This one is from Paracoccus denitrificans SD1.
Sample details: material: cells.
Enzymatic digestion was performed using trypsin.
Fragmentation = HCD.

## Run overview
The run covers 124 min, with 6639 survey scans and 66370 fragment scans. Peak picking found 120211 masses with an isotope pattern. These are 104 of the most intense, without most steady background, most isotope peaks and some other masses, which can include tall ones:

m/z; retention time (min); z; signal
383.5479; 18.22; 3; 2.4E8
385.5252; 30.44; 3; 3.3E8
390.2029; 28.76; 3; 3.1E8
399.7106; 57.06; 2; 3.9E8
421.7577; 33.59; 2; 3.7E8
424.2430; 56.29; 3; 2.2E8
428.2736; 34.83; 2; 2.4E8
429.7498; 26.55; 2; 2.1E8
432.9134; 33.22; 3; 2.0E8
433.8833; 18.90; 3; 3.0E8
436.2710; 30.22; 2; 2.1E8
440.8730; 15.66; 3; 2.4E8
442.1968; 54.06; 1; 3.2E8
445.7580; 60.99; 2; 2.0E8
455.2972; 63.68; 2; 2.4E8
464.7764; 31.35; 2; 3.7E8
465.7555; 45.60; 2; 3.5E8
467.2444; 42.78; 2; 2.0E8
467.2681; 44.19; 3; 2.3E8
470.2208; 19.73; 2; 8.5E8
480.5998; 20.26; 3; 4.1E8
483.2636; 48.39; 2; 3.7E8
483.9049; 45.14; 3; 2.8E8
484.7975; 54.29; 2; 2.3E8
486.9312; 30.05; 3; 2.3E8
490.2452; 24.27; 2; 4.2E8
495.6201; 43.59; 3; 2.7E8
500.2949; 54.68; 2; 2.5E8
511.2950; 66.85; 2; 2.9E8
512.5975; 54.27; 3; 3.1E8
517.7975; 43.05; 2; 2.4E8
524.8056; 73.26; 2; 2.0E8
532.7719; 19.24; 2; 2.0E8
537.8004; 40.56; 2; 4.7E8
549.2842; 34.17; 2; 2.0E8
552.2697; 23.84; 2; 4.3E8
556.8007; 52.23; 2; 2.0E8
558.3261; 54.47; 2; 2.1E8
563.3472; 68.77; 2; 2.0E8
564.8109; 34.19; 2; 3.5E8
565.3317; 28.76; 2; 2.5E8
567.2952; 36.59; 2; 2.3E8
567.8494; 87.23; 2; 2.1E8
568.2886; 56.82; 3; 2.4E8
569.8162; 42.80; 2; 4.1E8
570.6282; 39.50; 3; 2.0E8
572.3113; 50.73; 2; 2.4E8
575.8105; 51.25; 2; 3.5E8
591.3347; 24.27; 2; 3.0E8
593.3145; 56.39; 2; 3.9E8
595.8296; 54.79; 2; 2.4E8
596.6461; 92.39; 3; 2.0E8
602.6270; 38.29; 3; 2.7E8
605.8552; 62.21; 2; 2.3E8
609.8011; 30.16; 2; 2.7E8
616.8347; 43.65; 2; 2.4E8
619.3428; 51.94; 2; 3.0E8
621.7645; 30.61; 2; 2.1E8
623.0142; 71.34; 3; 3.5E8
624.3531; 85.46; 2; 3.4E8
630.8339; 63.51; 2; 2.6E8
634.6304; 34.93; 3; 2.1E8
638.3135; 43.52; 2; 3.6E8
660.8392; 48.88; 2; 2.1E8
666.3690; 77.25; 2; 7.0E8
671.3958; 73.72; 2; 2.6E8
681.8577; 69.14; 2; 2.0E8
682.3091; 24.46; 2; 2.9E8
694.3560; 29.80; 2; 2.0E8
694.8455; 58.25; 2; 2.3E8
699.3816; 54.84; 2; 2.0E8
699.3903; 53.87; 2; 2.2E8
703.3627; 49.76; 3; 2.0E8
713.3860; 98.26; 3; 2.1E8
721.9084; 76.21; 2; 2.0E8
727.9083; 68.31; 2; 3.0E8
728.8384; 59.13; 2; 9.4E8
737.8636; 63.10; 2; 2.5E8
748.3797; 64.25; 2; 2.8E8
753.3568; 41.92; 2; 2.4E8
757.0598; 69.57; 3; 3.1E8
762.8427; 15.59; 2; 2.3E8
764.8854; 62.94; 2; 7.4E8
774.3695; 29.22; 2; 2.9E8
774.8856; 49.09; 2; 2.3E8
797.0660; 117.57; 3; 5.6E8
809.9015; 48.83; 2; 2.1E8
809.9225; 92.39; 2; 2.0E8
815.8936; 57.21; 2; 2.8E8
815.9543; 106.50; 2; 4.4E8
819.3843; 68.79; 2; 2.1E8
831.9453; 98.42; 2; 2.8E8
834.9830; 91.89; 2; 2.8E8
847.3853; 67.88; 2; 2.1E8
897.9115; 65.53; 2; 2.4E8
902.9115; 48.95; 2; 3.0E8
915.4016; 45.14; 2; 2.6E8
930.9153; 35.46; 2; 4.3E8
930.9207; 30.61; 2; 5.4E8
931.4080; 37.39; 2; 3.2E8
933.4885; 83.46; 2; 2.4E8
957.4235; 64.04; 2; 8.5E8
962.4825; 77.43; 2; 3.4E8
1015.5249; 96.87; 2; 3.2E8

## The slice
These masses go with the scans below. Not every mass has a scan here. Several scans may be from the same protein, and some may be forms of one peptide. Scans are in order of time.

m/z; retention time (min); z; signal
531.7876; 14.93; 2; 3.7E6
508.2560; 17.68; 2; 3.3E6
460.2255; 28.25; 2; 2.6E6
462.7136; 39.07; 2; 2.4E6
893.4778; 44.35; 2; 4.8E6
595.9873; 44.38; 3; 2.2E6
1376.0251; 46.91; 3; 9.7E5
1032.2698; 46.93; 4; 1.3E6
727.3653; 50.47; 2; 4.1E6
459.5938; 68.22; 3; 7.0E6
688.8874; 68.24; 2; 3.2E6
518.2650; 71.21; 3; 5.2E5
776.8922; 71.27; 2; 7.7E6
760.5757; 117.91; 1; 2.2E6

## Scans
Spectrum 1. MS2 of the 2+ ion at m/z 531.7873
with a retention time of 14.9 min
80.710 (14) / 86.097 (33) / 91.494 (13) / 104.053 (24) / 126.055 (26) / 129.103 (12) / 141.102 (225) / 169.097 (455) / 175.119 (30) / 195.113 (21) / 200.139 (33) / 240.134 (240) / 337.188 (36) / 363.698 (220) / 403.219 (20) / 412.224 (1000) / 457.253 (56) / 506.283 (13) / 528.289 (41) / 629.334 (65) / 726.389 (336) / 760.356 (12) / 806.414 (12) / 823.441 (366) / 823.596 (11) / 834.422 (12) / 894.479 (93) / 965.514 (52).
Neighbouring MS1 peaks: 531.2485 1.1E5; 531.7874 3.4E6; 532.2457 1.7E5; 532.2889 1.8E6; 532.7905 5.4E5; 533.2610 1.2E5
Interpretation: PAAPPTAPNAR
Certainty: near certain, 99%
Next best: none close
Protein: DUF4177 domain-containing protein (Pden_1927, A1B3C7)
Identified fragments: y1 175.119; y4 457.253; y5 528.289; y6 629.334; y7 726.389; y7(2+) 363.698; y8 823.441; y8(2+) 412.224; y9 894.479; y10 965.514; b2 169.097; b3 240.134; b4 337.188; y8-NH3 806.414; y8-H2O(2+) 403.219; a2 141.102; internal-PP 195.113

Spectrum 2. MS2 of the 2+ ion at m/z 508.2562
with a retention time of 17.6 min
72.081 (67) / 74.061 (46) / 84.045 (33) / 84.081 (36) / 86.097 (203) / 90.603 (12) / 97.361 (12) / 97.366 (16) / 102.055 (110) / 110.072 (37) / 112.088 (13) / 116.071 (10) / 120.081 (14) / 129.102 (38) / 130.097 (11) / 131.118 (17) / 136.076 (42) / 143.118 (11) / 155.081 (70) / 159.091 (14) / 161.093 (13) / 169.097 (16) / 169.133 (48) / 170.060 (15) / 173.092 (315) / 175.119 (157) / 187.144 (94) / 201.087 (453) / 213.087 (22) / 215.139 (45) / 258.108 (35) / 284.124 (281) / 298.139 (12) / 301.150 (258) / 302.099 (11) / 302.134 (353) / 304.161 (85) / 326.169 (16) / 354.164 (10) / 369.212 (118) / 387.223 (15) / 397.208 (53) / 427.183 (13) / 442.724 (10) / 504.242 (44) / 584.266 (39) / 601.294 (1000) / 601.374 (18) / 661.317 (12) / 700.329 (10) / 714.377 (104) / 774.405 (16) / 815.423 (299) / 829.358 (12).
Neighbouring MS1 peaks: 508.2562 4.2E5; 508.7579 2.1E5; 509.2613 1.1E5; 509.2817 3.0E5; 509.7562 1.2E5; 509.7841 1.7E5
Interpretation: AETLPAEER
Certainty: near certain, 99%
Next best: none close
Protein: DUF4177 domain-containing protein (Pden_1927, A1B3C7)
Identified fragments: y1 175.119; y2 304.161; y4 504.242; y5 601.294; y5(2+) 301.150; y6 714.377; y7 815.423; b2 201.087; b3 302.134; y5-NH3 584.266; b3-H2O 284.124; b4-H2O 397.208; a2 173.092; internal-PA 169.097; internal-TL-CO 187.144; internal-TL 215.139; internal-PAE 298.139; internal-PAEE 427.183; imm(T) 74.061; imm(E-H2O) 84.045; imm(L/I) 86.097; imm(E) 102.055; imm(R-NH3) 112.088

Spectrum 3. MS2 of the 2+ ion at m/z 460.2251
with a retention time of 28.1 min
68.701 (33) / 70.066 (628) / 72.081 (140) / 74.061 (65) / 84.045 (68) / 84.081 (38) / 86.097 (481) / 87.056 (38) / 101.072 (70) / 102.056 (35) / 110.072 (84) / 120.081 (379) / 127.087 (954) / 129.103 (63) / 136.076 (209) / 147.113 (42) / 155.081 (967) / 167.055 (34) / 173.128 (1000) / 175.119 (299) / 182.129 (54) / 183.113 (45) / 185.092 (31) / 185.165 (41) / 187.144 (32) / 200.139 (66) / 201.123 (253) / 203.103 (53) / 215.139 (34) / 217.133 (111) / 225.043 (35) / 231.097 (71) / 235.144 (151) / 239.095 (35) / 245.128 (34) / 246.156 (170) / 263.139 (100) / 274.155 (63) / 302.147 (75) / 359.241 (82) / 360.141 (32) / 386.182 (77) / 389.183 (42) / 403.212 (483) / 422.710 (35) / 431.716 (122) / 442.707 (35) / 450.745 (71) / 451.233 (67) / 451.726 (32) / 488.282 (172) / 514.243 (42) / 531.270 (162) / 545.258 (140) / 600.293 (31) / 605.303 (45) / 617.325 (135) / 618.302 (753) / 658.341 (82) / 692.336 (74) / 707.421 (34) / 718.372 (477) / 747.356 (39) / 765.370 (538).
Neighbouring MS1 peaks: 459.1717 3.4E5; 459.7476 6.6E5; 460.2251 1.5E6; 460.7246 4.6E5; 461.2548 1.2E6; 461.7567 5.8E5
Interpretation: GPFSQPMR
Certainty: near certain, 99%
Next best: none close
Protein: DUF4177 domain-containing protein (Pden_1927, A1B3C7)
Identified fragments: y1 175.119; y3 403.212; y4 531.270; y5 618.302; y6 765.370; y7(2+) 431.716; b2 155.081; b3 302.147; b4 389.183; y3-NH3 386.182; y4-NH3 514.243; y5-H2O 600.293; y6-H2O 747.356; y7-H2O(2+) 422.710; a2 127.087; a3 274.155; internal-PF-CO 217.133; internal-PF 245.128; imm(P) 70.066; imm(Q-NH3) 84.045; imm(Q) 101.072; imm(F) 120.081
Apparently also in the isolation window: SLTEEIAR, charge 2, m/z 459.75; its peaks: b2 201.123; y2 246.156; y3 359.241; y4 488.282; y5 617.325; y6 718.372

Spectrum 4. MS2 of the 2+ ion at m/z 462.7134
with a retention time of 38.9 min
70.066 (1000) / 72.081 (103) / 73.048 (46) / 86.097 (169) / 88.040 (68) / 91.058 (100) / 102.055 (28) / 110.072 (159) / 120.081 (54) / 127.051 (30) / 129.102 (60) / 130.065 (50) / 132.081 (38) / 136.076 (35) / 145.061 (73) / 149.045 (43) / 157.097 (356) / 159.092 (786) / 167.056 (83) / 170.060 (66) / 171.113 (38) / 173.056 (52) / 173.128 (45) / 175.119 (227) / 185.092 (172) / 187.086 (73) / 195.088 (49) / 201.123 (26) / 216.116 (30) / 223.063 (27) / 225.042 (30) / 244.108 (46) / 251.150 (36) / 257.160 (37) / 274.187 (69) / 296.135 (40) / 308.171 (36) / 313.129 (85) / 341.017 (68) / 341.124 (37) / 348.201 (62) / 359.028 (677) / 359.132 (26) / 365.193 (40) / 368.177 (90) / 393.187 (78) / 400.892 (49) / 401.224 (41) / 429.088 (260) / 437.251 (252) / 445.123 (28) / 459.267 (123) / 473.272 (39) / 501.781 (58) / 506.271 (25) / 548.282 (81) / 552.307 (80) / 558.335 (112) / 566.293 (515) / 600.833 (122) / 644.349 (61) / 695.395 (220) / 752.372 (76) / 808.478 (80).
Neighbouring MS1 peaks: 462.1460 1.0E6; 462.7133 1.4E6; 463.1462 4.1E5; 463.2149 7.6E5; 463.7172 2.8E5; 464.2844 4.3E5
Interpretation: DGWEYVR
Certainty: near certain, 99%
Next best: none close
Protein: DUF4177 domain-containing protein (Pden_1927, A1B3C7)
Identified fragments: y1 175.119; y2 274.187; y3 437.251; y4 566.293; y5 752.372; b2 173.056; b3 359.132; y2-NH3 257.160; y4-H2O 548.282; y5-NH3(2+) 368.177; b3-H2O 341.124; a1 88.040; a2 145.061; imm(V) 72.081; imm(E) 102.055; imm(Y) 136.076; imm(W) 159.092

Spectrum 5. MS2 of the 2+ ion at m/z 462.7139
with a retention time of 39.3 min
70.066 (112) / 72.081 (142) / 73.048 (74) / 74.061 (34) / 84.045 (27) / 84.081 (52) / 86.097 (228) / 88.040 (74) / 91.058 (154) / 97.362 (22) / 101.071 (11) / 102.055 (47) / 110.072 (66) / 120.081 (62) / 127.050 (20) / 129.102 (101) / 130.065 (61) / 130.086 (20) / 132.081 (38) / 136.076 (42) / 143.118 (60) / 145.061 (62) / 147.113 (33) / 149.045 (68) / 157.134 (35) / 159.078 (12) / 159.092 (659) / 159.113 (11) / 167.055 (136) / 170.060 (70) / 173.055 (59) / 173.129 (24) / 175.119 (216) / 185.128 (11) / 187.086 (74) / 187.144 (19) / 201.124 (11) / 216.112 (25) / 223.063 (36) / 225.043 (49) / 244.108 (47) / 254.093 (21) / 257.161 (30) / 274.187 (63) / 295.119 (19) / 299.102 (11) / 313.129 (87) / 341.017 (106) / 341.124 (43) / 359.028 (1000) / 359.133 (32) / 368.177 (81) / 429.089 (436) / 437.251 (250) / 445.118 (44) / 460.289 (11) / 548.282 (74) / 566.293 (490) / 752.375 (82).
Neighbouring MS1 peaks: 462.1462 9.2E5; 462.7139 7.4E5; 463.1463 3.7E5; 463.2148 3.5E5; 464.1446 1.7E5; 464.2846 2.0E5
The same precursor as scan 4 and at about the same time. The peaks in common include that scan's b2, b3, y1, y2, y3, y4 and y5.
Interpretation: DGWEYVR
Certainty: near certain, 99%
Next best: none close
Protein: DUF4177 domain-containing protein (Pden_1927, A1B3C7)
Identified fragments: y1 175.119; y2 274.187; y3 437.251; y4 566.293; y5 752.375; b2 173.055; b3 359.133; y2-NH3 257.161; y4-H2O 548.282; y5-NH3(2+) 368.177; b3-H2O 341.124; a1 88.040; a2 145.061; internal-GW-CO 216.112; internal-GW 244.108; imm(V) 72.081; imm(E-H2O) 84.045; imm(E) 102.055; imm(Y) 136.076; imm(W) 159.092

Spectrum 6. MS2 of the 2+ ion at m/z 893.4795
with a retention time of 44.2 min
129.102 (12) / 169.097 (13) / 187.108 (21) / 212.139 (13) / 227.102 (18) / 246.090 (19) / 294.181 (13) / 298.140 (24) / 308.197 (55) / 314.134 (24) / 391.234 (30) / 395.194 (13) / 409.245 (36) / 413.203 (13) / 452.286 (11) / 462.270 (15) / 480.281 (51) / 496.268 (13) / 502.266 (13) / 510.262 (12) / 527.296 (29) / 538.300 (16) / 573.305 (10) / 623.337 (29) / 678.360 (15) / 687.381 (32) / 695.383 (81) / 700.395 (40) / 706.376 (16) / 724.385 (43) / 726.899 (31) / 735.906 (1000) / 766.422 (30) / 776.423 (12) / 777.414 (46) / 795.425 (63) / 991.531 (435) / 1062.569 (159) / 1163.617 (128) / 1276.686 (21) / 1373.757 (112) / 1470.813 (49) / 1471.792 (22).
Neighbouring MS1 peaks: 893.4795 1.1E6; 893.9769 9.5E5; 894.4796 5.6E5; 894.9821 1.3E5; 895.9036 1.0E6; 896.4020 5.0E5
Interpretation: VSEPPLTAPQAPAPTGPR
Certainty: near certain, 99%
Next best: none close
Protein: DUF4177 domain-containing protein (Pden_1927, A1B3C7)
Identified fragments: y5 527.296; y7 695.383; y8 766.422; y10 991.531; y10(2+) 496.268; y11 1062.569; y12 1163.617; y13 1276.686; y14 1373.757; y14(2+) 687.381; y15 1470.813; y15(2+) 735.906; b2 187.108; b4 413.203; b5 510.262; b6 623.337; b7 724.385; b8 795.425; y7-NH3 678.360; y12-H2O(2+) 573.305; y15-H2O(2+) 726.899; b2-H2O 169.097; b3-H2O 298.140; b4-H2O 395.194; b7-H2O 706.376; b8-H2O 777.414; internal-EP 227.102; internal-PPL 308.197; internal-SEP 314.134; internal-PPLT 409.245; internal-PPLTA 480.281

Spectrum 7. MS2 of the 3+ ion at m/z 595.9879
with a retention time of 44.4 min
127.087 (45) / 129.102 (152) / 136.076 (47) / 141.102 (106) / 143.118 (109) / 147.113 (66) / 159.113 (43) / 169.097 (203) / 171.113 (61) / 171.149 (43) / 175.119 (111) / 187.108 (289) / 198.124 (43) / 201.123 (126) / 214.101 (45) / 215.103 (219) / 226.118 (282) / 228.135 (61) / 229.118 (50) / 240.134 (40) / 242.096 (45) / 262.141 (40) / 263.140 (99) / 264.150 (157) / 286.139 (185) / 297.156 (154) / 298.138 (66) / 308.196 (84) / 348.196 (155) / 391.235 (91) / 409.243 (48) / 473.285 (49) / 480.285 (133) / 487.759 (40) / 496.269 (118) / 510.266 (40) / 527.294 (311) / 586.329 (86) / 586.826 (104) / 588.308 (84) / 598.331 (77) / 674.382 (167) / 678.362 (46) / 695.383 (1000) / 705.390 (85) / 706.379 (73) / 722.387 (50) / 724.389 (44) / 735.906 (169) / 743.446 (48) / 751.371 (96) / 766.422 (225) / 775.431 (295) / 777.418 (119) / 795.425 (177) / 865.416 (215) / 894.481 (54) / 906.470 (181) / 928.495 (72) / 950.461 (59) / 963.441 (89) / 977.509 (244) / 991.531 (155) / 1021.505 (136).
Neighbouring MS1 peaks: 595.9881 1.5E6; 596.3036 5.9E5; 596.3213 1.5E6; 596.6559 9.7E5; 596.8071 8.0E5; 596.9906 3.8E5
The same neutral mass as scan 6, in a different charge state and at about the same time. Shared peaks include that scan's b7, b8, y5, y7, y8, y10, y10(2+) and y15(2+).
Interpretation: VSEPPLTAPQAPAPTGPR
Certainty: near certain, 99%
Next best: none close
Protein: DUF4177 domain-containing protein (Pden_1927, A1B3C7)
Identified fragments: y1 175.119; y5 527.294; y5(2+) 264.150; y6 598.331; y7 695.383; y7(2+) 348.196; y8 766.422; y9 894.481; y10 991.531; y10(2+) 496.269; y15(2+) 735.906; b2 187.108; b7 724.389; b8 795.425; y5-NH3 510.266; y7-NH3 678.362; y10-NH3(2+) 487.759; b2-H2O 169.097; b3-H2O 298.138; b7-H2O 706.379; b8-H2O 777.418; a2 159.113; internal-PQ-CO 198.124; internal-PQ 226.118; internal-APA 240.134; internal-APQ 297.156; internal-PPL 308.196; internal-PPLT 409.243; internal-PPLTA 480.285

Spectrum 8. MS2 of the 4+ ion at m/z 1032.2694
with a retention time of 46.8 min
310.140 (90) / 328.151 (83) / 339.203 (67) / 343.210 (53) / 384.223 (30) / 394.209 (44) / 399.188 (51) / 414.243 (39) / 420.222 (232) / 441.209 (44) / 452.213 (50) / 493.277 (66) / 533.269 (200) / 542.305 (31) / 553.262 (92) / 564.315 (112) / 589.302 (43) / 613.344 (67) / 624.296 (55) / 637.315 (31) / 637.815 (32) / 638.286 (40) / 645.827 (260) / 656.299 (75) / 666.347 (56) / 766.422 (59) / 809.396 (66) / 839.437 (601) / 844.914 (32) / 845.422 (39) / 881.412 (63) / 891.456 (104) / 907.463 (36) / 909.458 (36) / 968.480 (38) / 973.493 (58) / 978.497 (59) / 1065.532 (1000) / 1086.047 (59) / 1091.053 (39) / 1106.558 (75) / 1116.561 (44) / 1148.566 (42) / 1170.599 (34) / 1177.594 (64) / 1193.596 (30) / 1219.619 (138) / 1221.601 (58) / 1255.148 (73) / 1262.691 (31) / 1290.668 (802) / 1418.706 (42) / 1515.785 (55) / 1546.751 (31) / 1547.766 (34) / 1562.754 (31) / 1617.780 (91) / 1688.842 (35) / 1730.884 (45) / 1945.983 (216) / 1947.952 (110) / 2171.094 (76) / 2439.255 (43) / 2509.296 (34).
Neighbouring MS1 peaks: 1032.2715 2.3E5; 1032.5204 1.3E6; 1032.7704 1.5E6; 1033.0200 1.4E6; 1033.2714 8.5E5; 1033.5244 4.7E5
Interpretation: ALAQPERPQDALPQSQSQPQPAVAPTEPQPEPEAQAPAR
Certainty: near certain, 99%
Next best: none close
Protein: DUF4177 domain-containing protein (Pden_1927, A1B3C7)
Identified fragments: y3 343.210; y4 414.243; y5 542.305; y6 613.344; y8 839.437; y8(2+) 420.222; y9 968.480; y10 1065.532; y10(2+) 533.269; y11 1193.596; y12(2+) 645.827; y15 1617.780; y15(2+) 809.396; y16 1688.842; y16(2+) 844.914; y19(2+) 978.497; y21(2+) 1091.053; b4 384.223; b7 766.422; b10 1106.558; b11 1177.594; b11(2+) 589.302; b12 1290.668; b14 1515.785; b16 1730.884; b17(2+) 909.458; b18 1945.983; b18(2+) 973.493; b20 2171.094; b20(2+) 1086.047; b23(2+) 1219.619; b24 2509.296; b24(2+) 1255.148; b27(2+) 1418.706; y12-NH3(2+) 637.315; a12 1262.691; internal-PTE-H2O 310.140; internal-PTE 328.151; internal-LPQ 339.203; internal-PQPA 394.209; internal-APTE 399.188; internal-PQSQ 441.209; internal-EPQP 452.213; internal-PQPAV 493.277; internal-PTEPQ 553.262; internal-PQPAVA 564.315; internal-PQSQSQ 656.299; y12-NH3(2+) isotope 637.815; y16(2+) isotope 845.422

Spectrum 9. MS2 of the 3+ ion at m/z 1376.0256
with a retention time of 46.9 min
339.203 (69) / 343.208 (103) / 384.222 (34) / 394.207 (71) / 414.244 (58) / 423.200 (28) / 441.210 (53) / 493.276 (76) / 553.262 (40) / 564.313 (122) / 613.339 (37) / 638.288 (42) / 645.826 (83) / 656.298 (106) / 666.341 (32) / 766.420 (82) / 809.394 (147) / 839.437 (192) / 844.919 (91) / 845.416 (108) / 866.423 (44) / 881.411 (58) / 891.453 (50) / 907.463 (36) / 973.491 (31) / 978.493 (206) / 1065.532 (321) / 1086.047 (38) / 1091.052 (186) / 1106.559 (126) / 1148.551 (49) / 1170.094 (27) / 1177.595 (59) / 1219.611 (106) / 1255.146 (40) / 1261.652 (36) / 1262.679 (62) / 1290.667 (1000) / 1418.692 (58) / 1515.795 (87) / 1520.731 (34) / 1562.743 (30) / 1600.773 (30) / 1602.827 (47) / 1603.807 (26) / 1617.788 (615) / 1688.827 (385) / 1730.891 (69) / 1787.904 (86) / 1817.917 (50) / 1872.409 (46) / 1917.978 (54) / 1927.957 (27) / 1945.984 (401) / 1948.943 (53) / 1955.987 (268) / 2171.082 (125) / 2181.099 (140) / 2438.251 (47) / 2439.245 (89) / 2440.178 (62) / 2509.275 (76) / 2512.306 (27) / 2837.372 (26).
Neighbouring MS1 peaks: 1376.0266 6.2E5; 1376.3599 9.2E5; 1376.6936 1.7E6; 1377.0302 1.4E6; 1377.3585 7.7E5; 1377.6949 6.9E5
The same neutral mass as scan 8, at another charge and at about the same time. Recurring here: that scan's y10, y12(2+), y15, y15(2+), y16, y16(2+), y19(2+) and y21(2+).
Interpretation: ALAQPERPQDALPQSQSQPQPAVAPTEPQPEPEAQAPAR
Certainty: near certain, 99%
Next best: none close
Protein: DUF4177 domain-containing protein (Pden_1927, A1B3C7)
Identified fragments: y3 343.208; y4 414.244; y6 613.339; y8 839.437; y10 1065.532; y12(2+) 645.826; y14 1520.731; y15 1617.788; y15(2+) 809.394; y16 1688.827; y16(2+) 844.919; y17 1787.904; y19 1955.987; y19(2+) 978.493; y21 2181.099; y21(2+) 1091.052; b4 384.222; b7 766.420; b10 1106.559; b11 1177.595; b12 1290.667; b14 1515.795; b15 1602.827; b16 1730.891; b17 1817.917; b18 1945.984; b18(2+) 973.491; b20 2171.082; b20(2+) 1086.047; b22(2+) 1170.094; b23 2438.251; b23(2+) 1219.611; b24 2509.275; b24(2+) 1255.146; y15-NH3 1600.773; b18-H2O 1927.957; a12 1262.679; a18 1917.978; internal-LPQ 339.203; internal-PQPA 394.207; internal-PQSQ 441.210; internal-PQPAV 493.276; internal-PTEPQ 553.262; internal-PQPAVA 564.313; internal-PQSQSQ 656.298; y16(2+) isotope 845.416; b23 isotope 2439.245

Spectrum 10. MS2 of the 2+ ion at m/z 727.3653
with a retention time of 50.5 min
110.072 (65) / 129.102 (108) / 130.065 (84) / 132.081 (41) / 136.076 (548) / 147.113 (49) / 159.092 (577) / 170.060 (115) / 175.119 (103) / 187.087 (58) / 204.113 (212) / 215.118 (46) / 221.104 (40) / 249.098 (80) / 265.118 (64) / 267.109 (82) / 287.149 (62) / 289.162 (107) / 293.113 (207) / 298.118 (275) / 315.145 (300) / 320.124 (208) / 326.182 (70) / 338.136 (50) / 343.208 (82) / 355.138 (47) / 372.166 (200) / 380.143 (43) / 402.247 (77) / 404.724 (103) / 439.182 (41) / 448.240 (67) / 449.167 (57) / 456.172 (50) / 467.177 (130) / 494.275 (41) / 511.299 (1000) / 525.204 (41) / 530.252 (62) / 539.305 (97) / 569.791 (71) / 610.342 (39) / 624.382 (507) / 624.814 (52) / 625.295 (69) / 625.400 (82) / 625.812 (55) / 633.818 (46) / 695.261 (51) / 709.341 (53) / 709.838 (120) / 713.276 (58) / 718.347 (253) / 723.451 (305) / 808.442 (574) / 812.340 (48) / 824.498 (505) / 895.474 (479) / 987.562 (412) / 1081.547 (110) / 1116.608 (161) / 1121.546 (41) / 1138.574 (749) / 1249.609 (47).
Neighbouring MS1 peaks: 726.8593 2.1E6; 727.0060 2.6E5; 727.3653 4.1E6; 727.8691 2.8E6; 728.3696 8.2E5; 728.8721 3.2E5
Interpretation: SSYEYTVIPAPAR
Certainty: very likely, 90%
Next best: none close
Protein: DUF4177 domain-containing protein (Pden_1927, A1B3C7)
Identified fragments: y1 175.119; y3 343.208; y5 511.299; y6 624.382; y7 723.451; y8 824.498; y9 987.562; y10 1116.608; b3 338.136; b4 467.177; y3-NH3 326.182; y5-NH3 494.275; b3-H2O 320.124; b4-H2O 449.167; b6-H2O 713.276; b7-H2O 812.340; a4 439.182; internal-YT 265.118; internal-YE 293.113; internal-SYE 380.143; imm(Y) 136.076
Apparently also in the isolation window: WQGWSPTAHLGGR, charge 2, m/z 726.86; its peaks: y3 289.162; b2 315.145; b3 372.166; y4 402.247; y5 539.305; y6 610.342; y8 808.442; y9 895.474; y10 1081.547; y11 1138.574

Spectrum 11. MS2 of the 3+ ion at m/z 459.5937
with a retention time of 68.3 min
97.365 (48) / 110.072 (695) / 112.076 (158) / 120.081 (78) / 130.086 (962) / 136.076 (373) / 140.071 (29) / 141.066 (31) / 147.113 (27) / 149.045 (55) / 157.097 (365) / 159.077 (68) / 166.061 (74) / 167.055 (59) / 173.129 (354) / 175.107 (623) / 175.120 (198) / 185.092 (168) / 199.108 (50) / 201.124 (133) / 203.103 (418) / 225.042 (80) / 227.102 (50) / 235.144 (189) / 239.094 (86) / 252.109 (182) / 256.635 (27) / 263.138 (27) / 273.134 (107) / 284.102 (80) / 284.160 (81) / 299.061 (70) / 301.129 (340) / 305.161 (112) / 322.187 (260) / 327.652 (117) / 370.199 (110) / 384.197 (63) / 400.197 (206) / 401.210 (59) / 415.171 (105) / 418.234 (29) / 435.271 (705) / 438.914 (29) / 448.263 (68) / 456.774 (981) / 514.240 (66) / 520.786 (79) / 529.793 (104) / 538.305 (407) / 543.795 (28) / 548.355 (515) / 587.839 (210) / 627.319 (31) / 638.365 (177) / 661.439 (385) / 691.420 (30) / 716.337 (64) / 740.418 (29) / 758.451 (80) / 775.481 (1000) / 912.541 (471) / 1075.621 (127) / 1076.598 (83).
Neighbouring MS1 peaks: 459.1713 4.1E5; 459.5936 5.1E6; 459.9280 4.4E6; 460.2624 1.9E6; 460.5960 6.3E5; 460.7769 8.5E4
Interpretation: TTVYHNLLIFR
Certainty: near certain, 99%
Next best: none close
Protein: DUF4177 domain-containing protein (Pden_1927, A1B3C7)
Identified fragments: y1 175.120; y2 322.187; y3 435.271; y4 548.355; y5 661.439; y6 775.481; y7 912.541; y7(2+) 456.774; y8(2+) 538.305; y9(2+) 587.839; y10(2+) 638.365; b2 203.103; b6 716.337; y2-NH3 305.161; y6-NH3 758.451; y7-NH3(2+) 448.263; y8-NH3(2+) 529.793; b2-H2O 185.092; b3-H2O 284.160; a2 175.107; internal-TV-CO 173.129; internal-TV 201.124; internal-VY-CO 235.144; internal-HN 252.109; internal-VY 263.138; internal-YH-CO 273.134; internal-YH 301.129; internal-VYH 400.197; internal-YHN 415.171; internal-VYHN 514.240; imm(H) 110.072; imm(F) 120.081; imm(Y) 136.076

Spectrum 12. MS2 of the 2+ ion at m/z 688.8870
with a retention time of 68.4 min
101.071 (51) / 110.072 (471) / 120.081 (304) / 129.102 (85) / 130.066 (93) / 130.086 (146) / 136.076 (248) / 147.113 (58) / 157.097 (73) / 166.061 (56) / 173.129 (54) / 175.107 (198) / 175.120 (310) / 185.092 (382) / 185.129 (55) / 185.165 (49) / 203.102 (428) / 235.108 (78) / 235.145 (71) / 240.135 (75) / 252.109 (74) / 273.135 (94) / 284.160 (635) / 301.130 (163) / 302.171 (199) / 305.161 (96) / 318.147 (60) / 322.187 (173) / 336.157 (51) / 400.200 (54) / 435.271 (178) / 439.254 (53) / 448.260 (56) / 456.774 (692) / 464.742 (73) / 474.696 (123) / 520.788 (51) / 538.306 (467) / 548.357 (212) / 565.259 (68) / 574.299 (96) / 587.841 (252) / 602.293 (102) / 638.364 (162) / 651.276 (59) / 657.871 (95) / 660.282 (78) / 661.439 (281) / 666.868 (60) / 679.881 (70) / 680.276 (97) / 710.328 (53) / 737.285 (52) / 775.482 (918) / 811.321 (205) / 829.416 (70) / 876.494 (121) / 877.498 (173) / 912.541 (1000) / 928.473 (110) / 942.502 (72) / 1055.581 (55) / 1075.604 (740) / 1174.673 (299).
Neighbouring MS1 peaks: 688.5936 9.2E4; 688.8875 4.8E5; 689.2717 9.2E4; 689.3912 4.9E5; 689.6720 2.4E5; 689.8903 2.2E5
Same neutral mass as scan 11, in a different charge state and at about the same time. Shared peaks include scan 11's y4, y5, y6, y7, y7(2+), y8(2+), y9(2+) and y10(2+).
Interpretation: TTVYHNLLIFR
Certainty: near certain, 99%
Next best: none close
Protein: DUF4177 domain-containing protein (Pden_1927, A1B3C7)
Identified fragments: y1 175.120; y2 322.187; y3 435.271; y4 548.357; y5 661.439; y6 775.482; y7 912.541; y7(2+) 456.774; y8 1075.604; y8(2+) 538.306; y9 1174.673; y9(2+) 587.841; y10(2+) 638.364; b2 203.102; b3 302.171; b5 602.293; b7 829.416; b8 942.502; b9 1055.581; y2-NH3 305.161; y7-NH3(2+) 448.260; b2-H2O 185.092; b3-H2O 284.160; a2 175.107; a5 574.299; prec-H2O(2+) 679.881; internal-HN 252.109; internal-YH-CO 273.135; internal-YH 301.130; internal-VYH 400.200; imm(H) 110.072; imm(F) 120.081; imm(Y) 136.076

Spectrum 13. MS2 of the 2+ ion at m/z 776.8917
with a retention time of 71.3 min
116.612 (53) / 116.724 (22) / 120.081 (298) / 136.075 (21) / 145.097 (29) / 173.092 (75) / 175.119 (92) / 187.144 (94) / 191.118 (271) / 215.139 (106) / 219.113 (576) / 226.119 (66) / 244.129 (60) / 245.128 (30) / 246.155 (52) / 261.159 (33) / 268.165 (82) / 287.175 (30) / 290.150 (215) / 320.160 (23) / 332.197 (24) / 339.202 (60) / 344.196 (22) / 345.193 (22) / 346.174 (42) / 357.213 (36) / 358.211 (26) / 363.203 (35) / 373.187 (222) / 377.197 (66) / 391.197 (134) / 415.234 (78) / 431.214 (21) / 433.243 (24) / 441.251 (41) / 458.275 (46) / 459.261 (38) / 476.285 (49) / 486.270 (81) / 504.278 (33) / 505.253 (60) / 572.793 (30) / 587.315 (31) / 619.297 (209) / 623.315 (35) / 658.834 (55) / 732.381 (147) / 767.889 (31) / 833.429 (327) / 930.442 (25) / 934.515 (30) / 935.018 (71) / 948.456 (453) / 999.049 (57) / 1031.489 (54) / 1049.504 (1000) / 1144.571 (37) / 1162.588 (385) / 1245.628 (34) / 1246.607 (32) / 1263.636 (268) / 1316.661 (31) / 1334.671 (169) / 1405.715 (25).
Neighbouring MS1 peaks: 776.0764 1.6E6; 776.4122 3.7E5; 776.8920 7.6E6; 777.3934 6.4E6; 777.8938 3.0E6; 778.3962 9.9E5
Interpretation: FAATLTDTLNQMAR
Certainty: near certain, 99%
Next best: none close
Protein: DUF4177 domain-containing protein (Pden_1927, A1B3C7)
Identified fragments: y1 175.119; y2 246.155; y3 377.197; y4 505.253; y5 619.297; y6 732.381; y7 833.429; y8 948.456; y9 1049.504; y10 1162.588; y11 1263.636; y12 1334.671; y13 1405.715; b2 219.113; b3 290.150; b4 391.197; b5 504.278; y8-H2O 930.442; y10-H2O 1144.571; y10-H2O(2+) 572.793; y11-H2O 1245.628; y11-NH3 1246.607; y11-H2O(2+) 623.315; y12-H2O 1316.661; y12-H2O(2+) 658.834; b4-H2O 373.187; b5-H2O 486.270; b6-H2O 587.315; a2 191.118; a4 363.203; a5 476.285; prec-H2O(2+) 767.889; internal-AT-CO 145.097; internal-AT 173.092; internal-TL-CO 187.144; internal-TL 215.139; internal-AAT-H2O 226.119; internal-AAT 244.129; internal-AATL 357.213; internal-TLTD 431.214; imm(F) 120.081

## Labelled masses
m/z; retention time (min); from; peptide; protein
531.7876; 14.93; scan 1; PAAPPTAPNAR; DUF4177 domain-containing protein (A1B3C7)
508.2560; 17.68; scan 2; AETLPAEER; DUF4177 domain-containing protein (A1B3C7)
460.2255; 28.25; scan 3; GPFSQPMR; DUF4177 domain-containing protein (A1B3C7)
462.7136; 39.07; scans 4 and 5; DGWEYVR; DUF4177 domain-containing protein (A1B3C7)
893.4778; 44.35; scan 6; VSEPPLTAPQAPAPTGPR; DUF4177 domain-containing protein (A1B3C7)
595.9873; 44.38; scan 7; VSEPPLTAPQAPAPTGPR; DUF4177 domain-containing protein (A1B3C7)
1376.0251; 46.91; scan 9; ALAQPERPQDALPQSQSQPQPAVAPTEPQPEPEAQAPAR; DUF4177 domain-containing protein (A1B3C7)
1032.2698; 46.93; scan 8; ALAQPERPQDALPQSQSQPQPAVAPTEPQPEPEAQAPAR; DUF4177 domain-containing protein (A1B3C7)
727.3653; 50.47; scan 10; SSYEYTVIPAPAR; DUF4177 domain-containing protein (A1B3C7)
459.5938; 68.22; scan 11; TTVYHNLLIFR; DUF4177 domain-containing protein (A1B3C7)
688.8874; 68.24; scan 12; TTVYHNLLIFR; DUF4177 domain-containing protein (A1B3C7)
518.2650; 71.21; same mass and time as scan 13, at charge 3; FAATLTDTLNQMAR; DUF4177 domain-containing protein (A1B3C7)
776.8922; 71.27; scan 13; FAATLTDTLNQMAR; DUF4177 domain-containing protein (A1B3C7)
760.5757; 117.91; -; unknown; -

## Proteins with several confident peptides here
- Scans 1, 2, 3, 4, 5, 6, 7, 8, 9, 10, 11, 12 and 13: 9 peptides of DUF4177 domain-containing protein (Pden_1927, A1B3C7). These scans cover residues 2-14, 28-57, 64-74, 76-122, 127-137 and 140-157 of its 163 residues.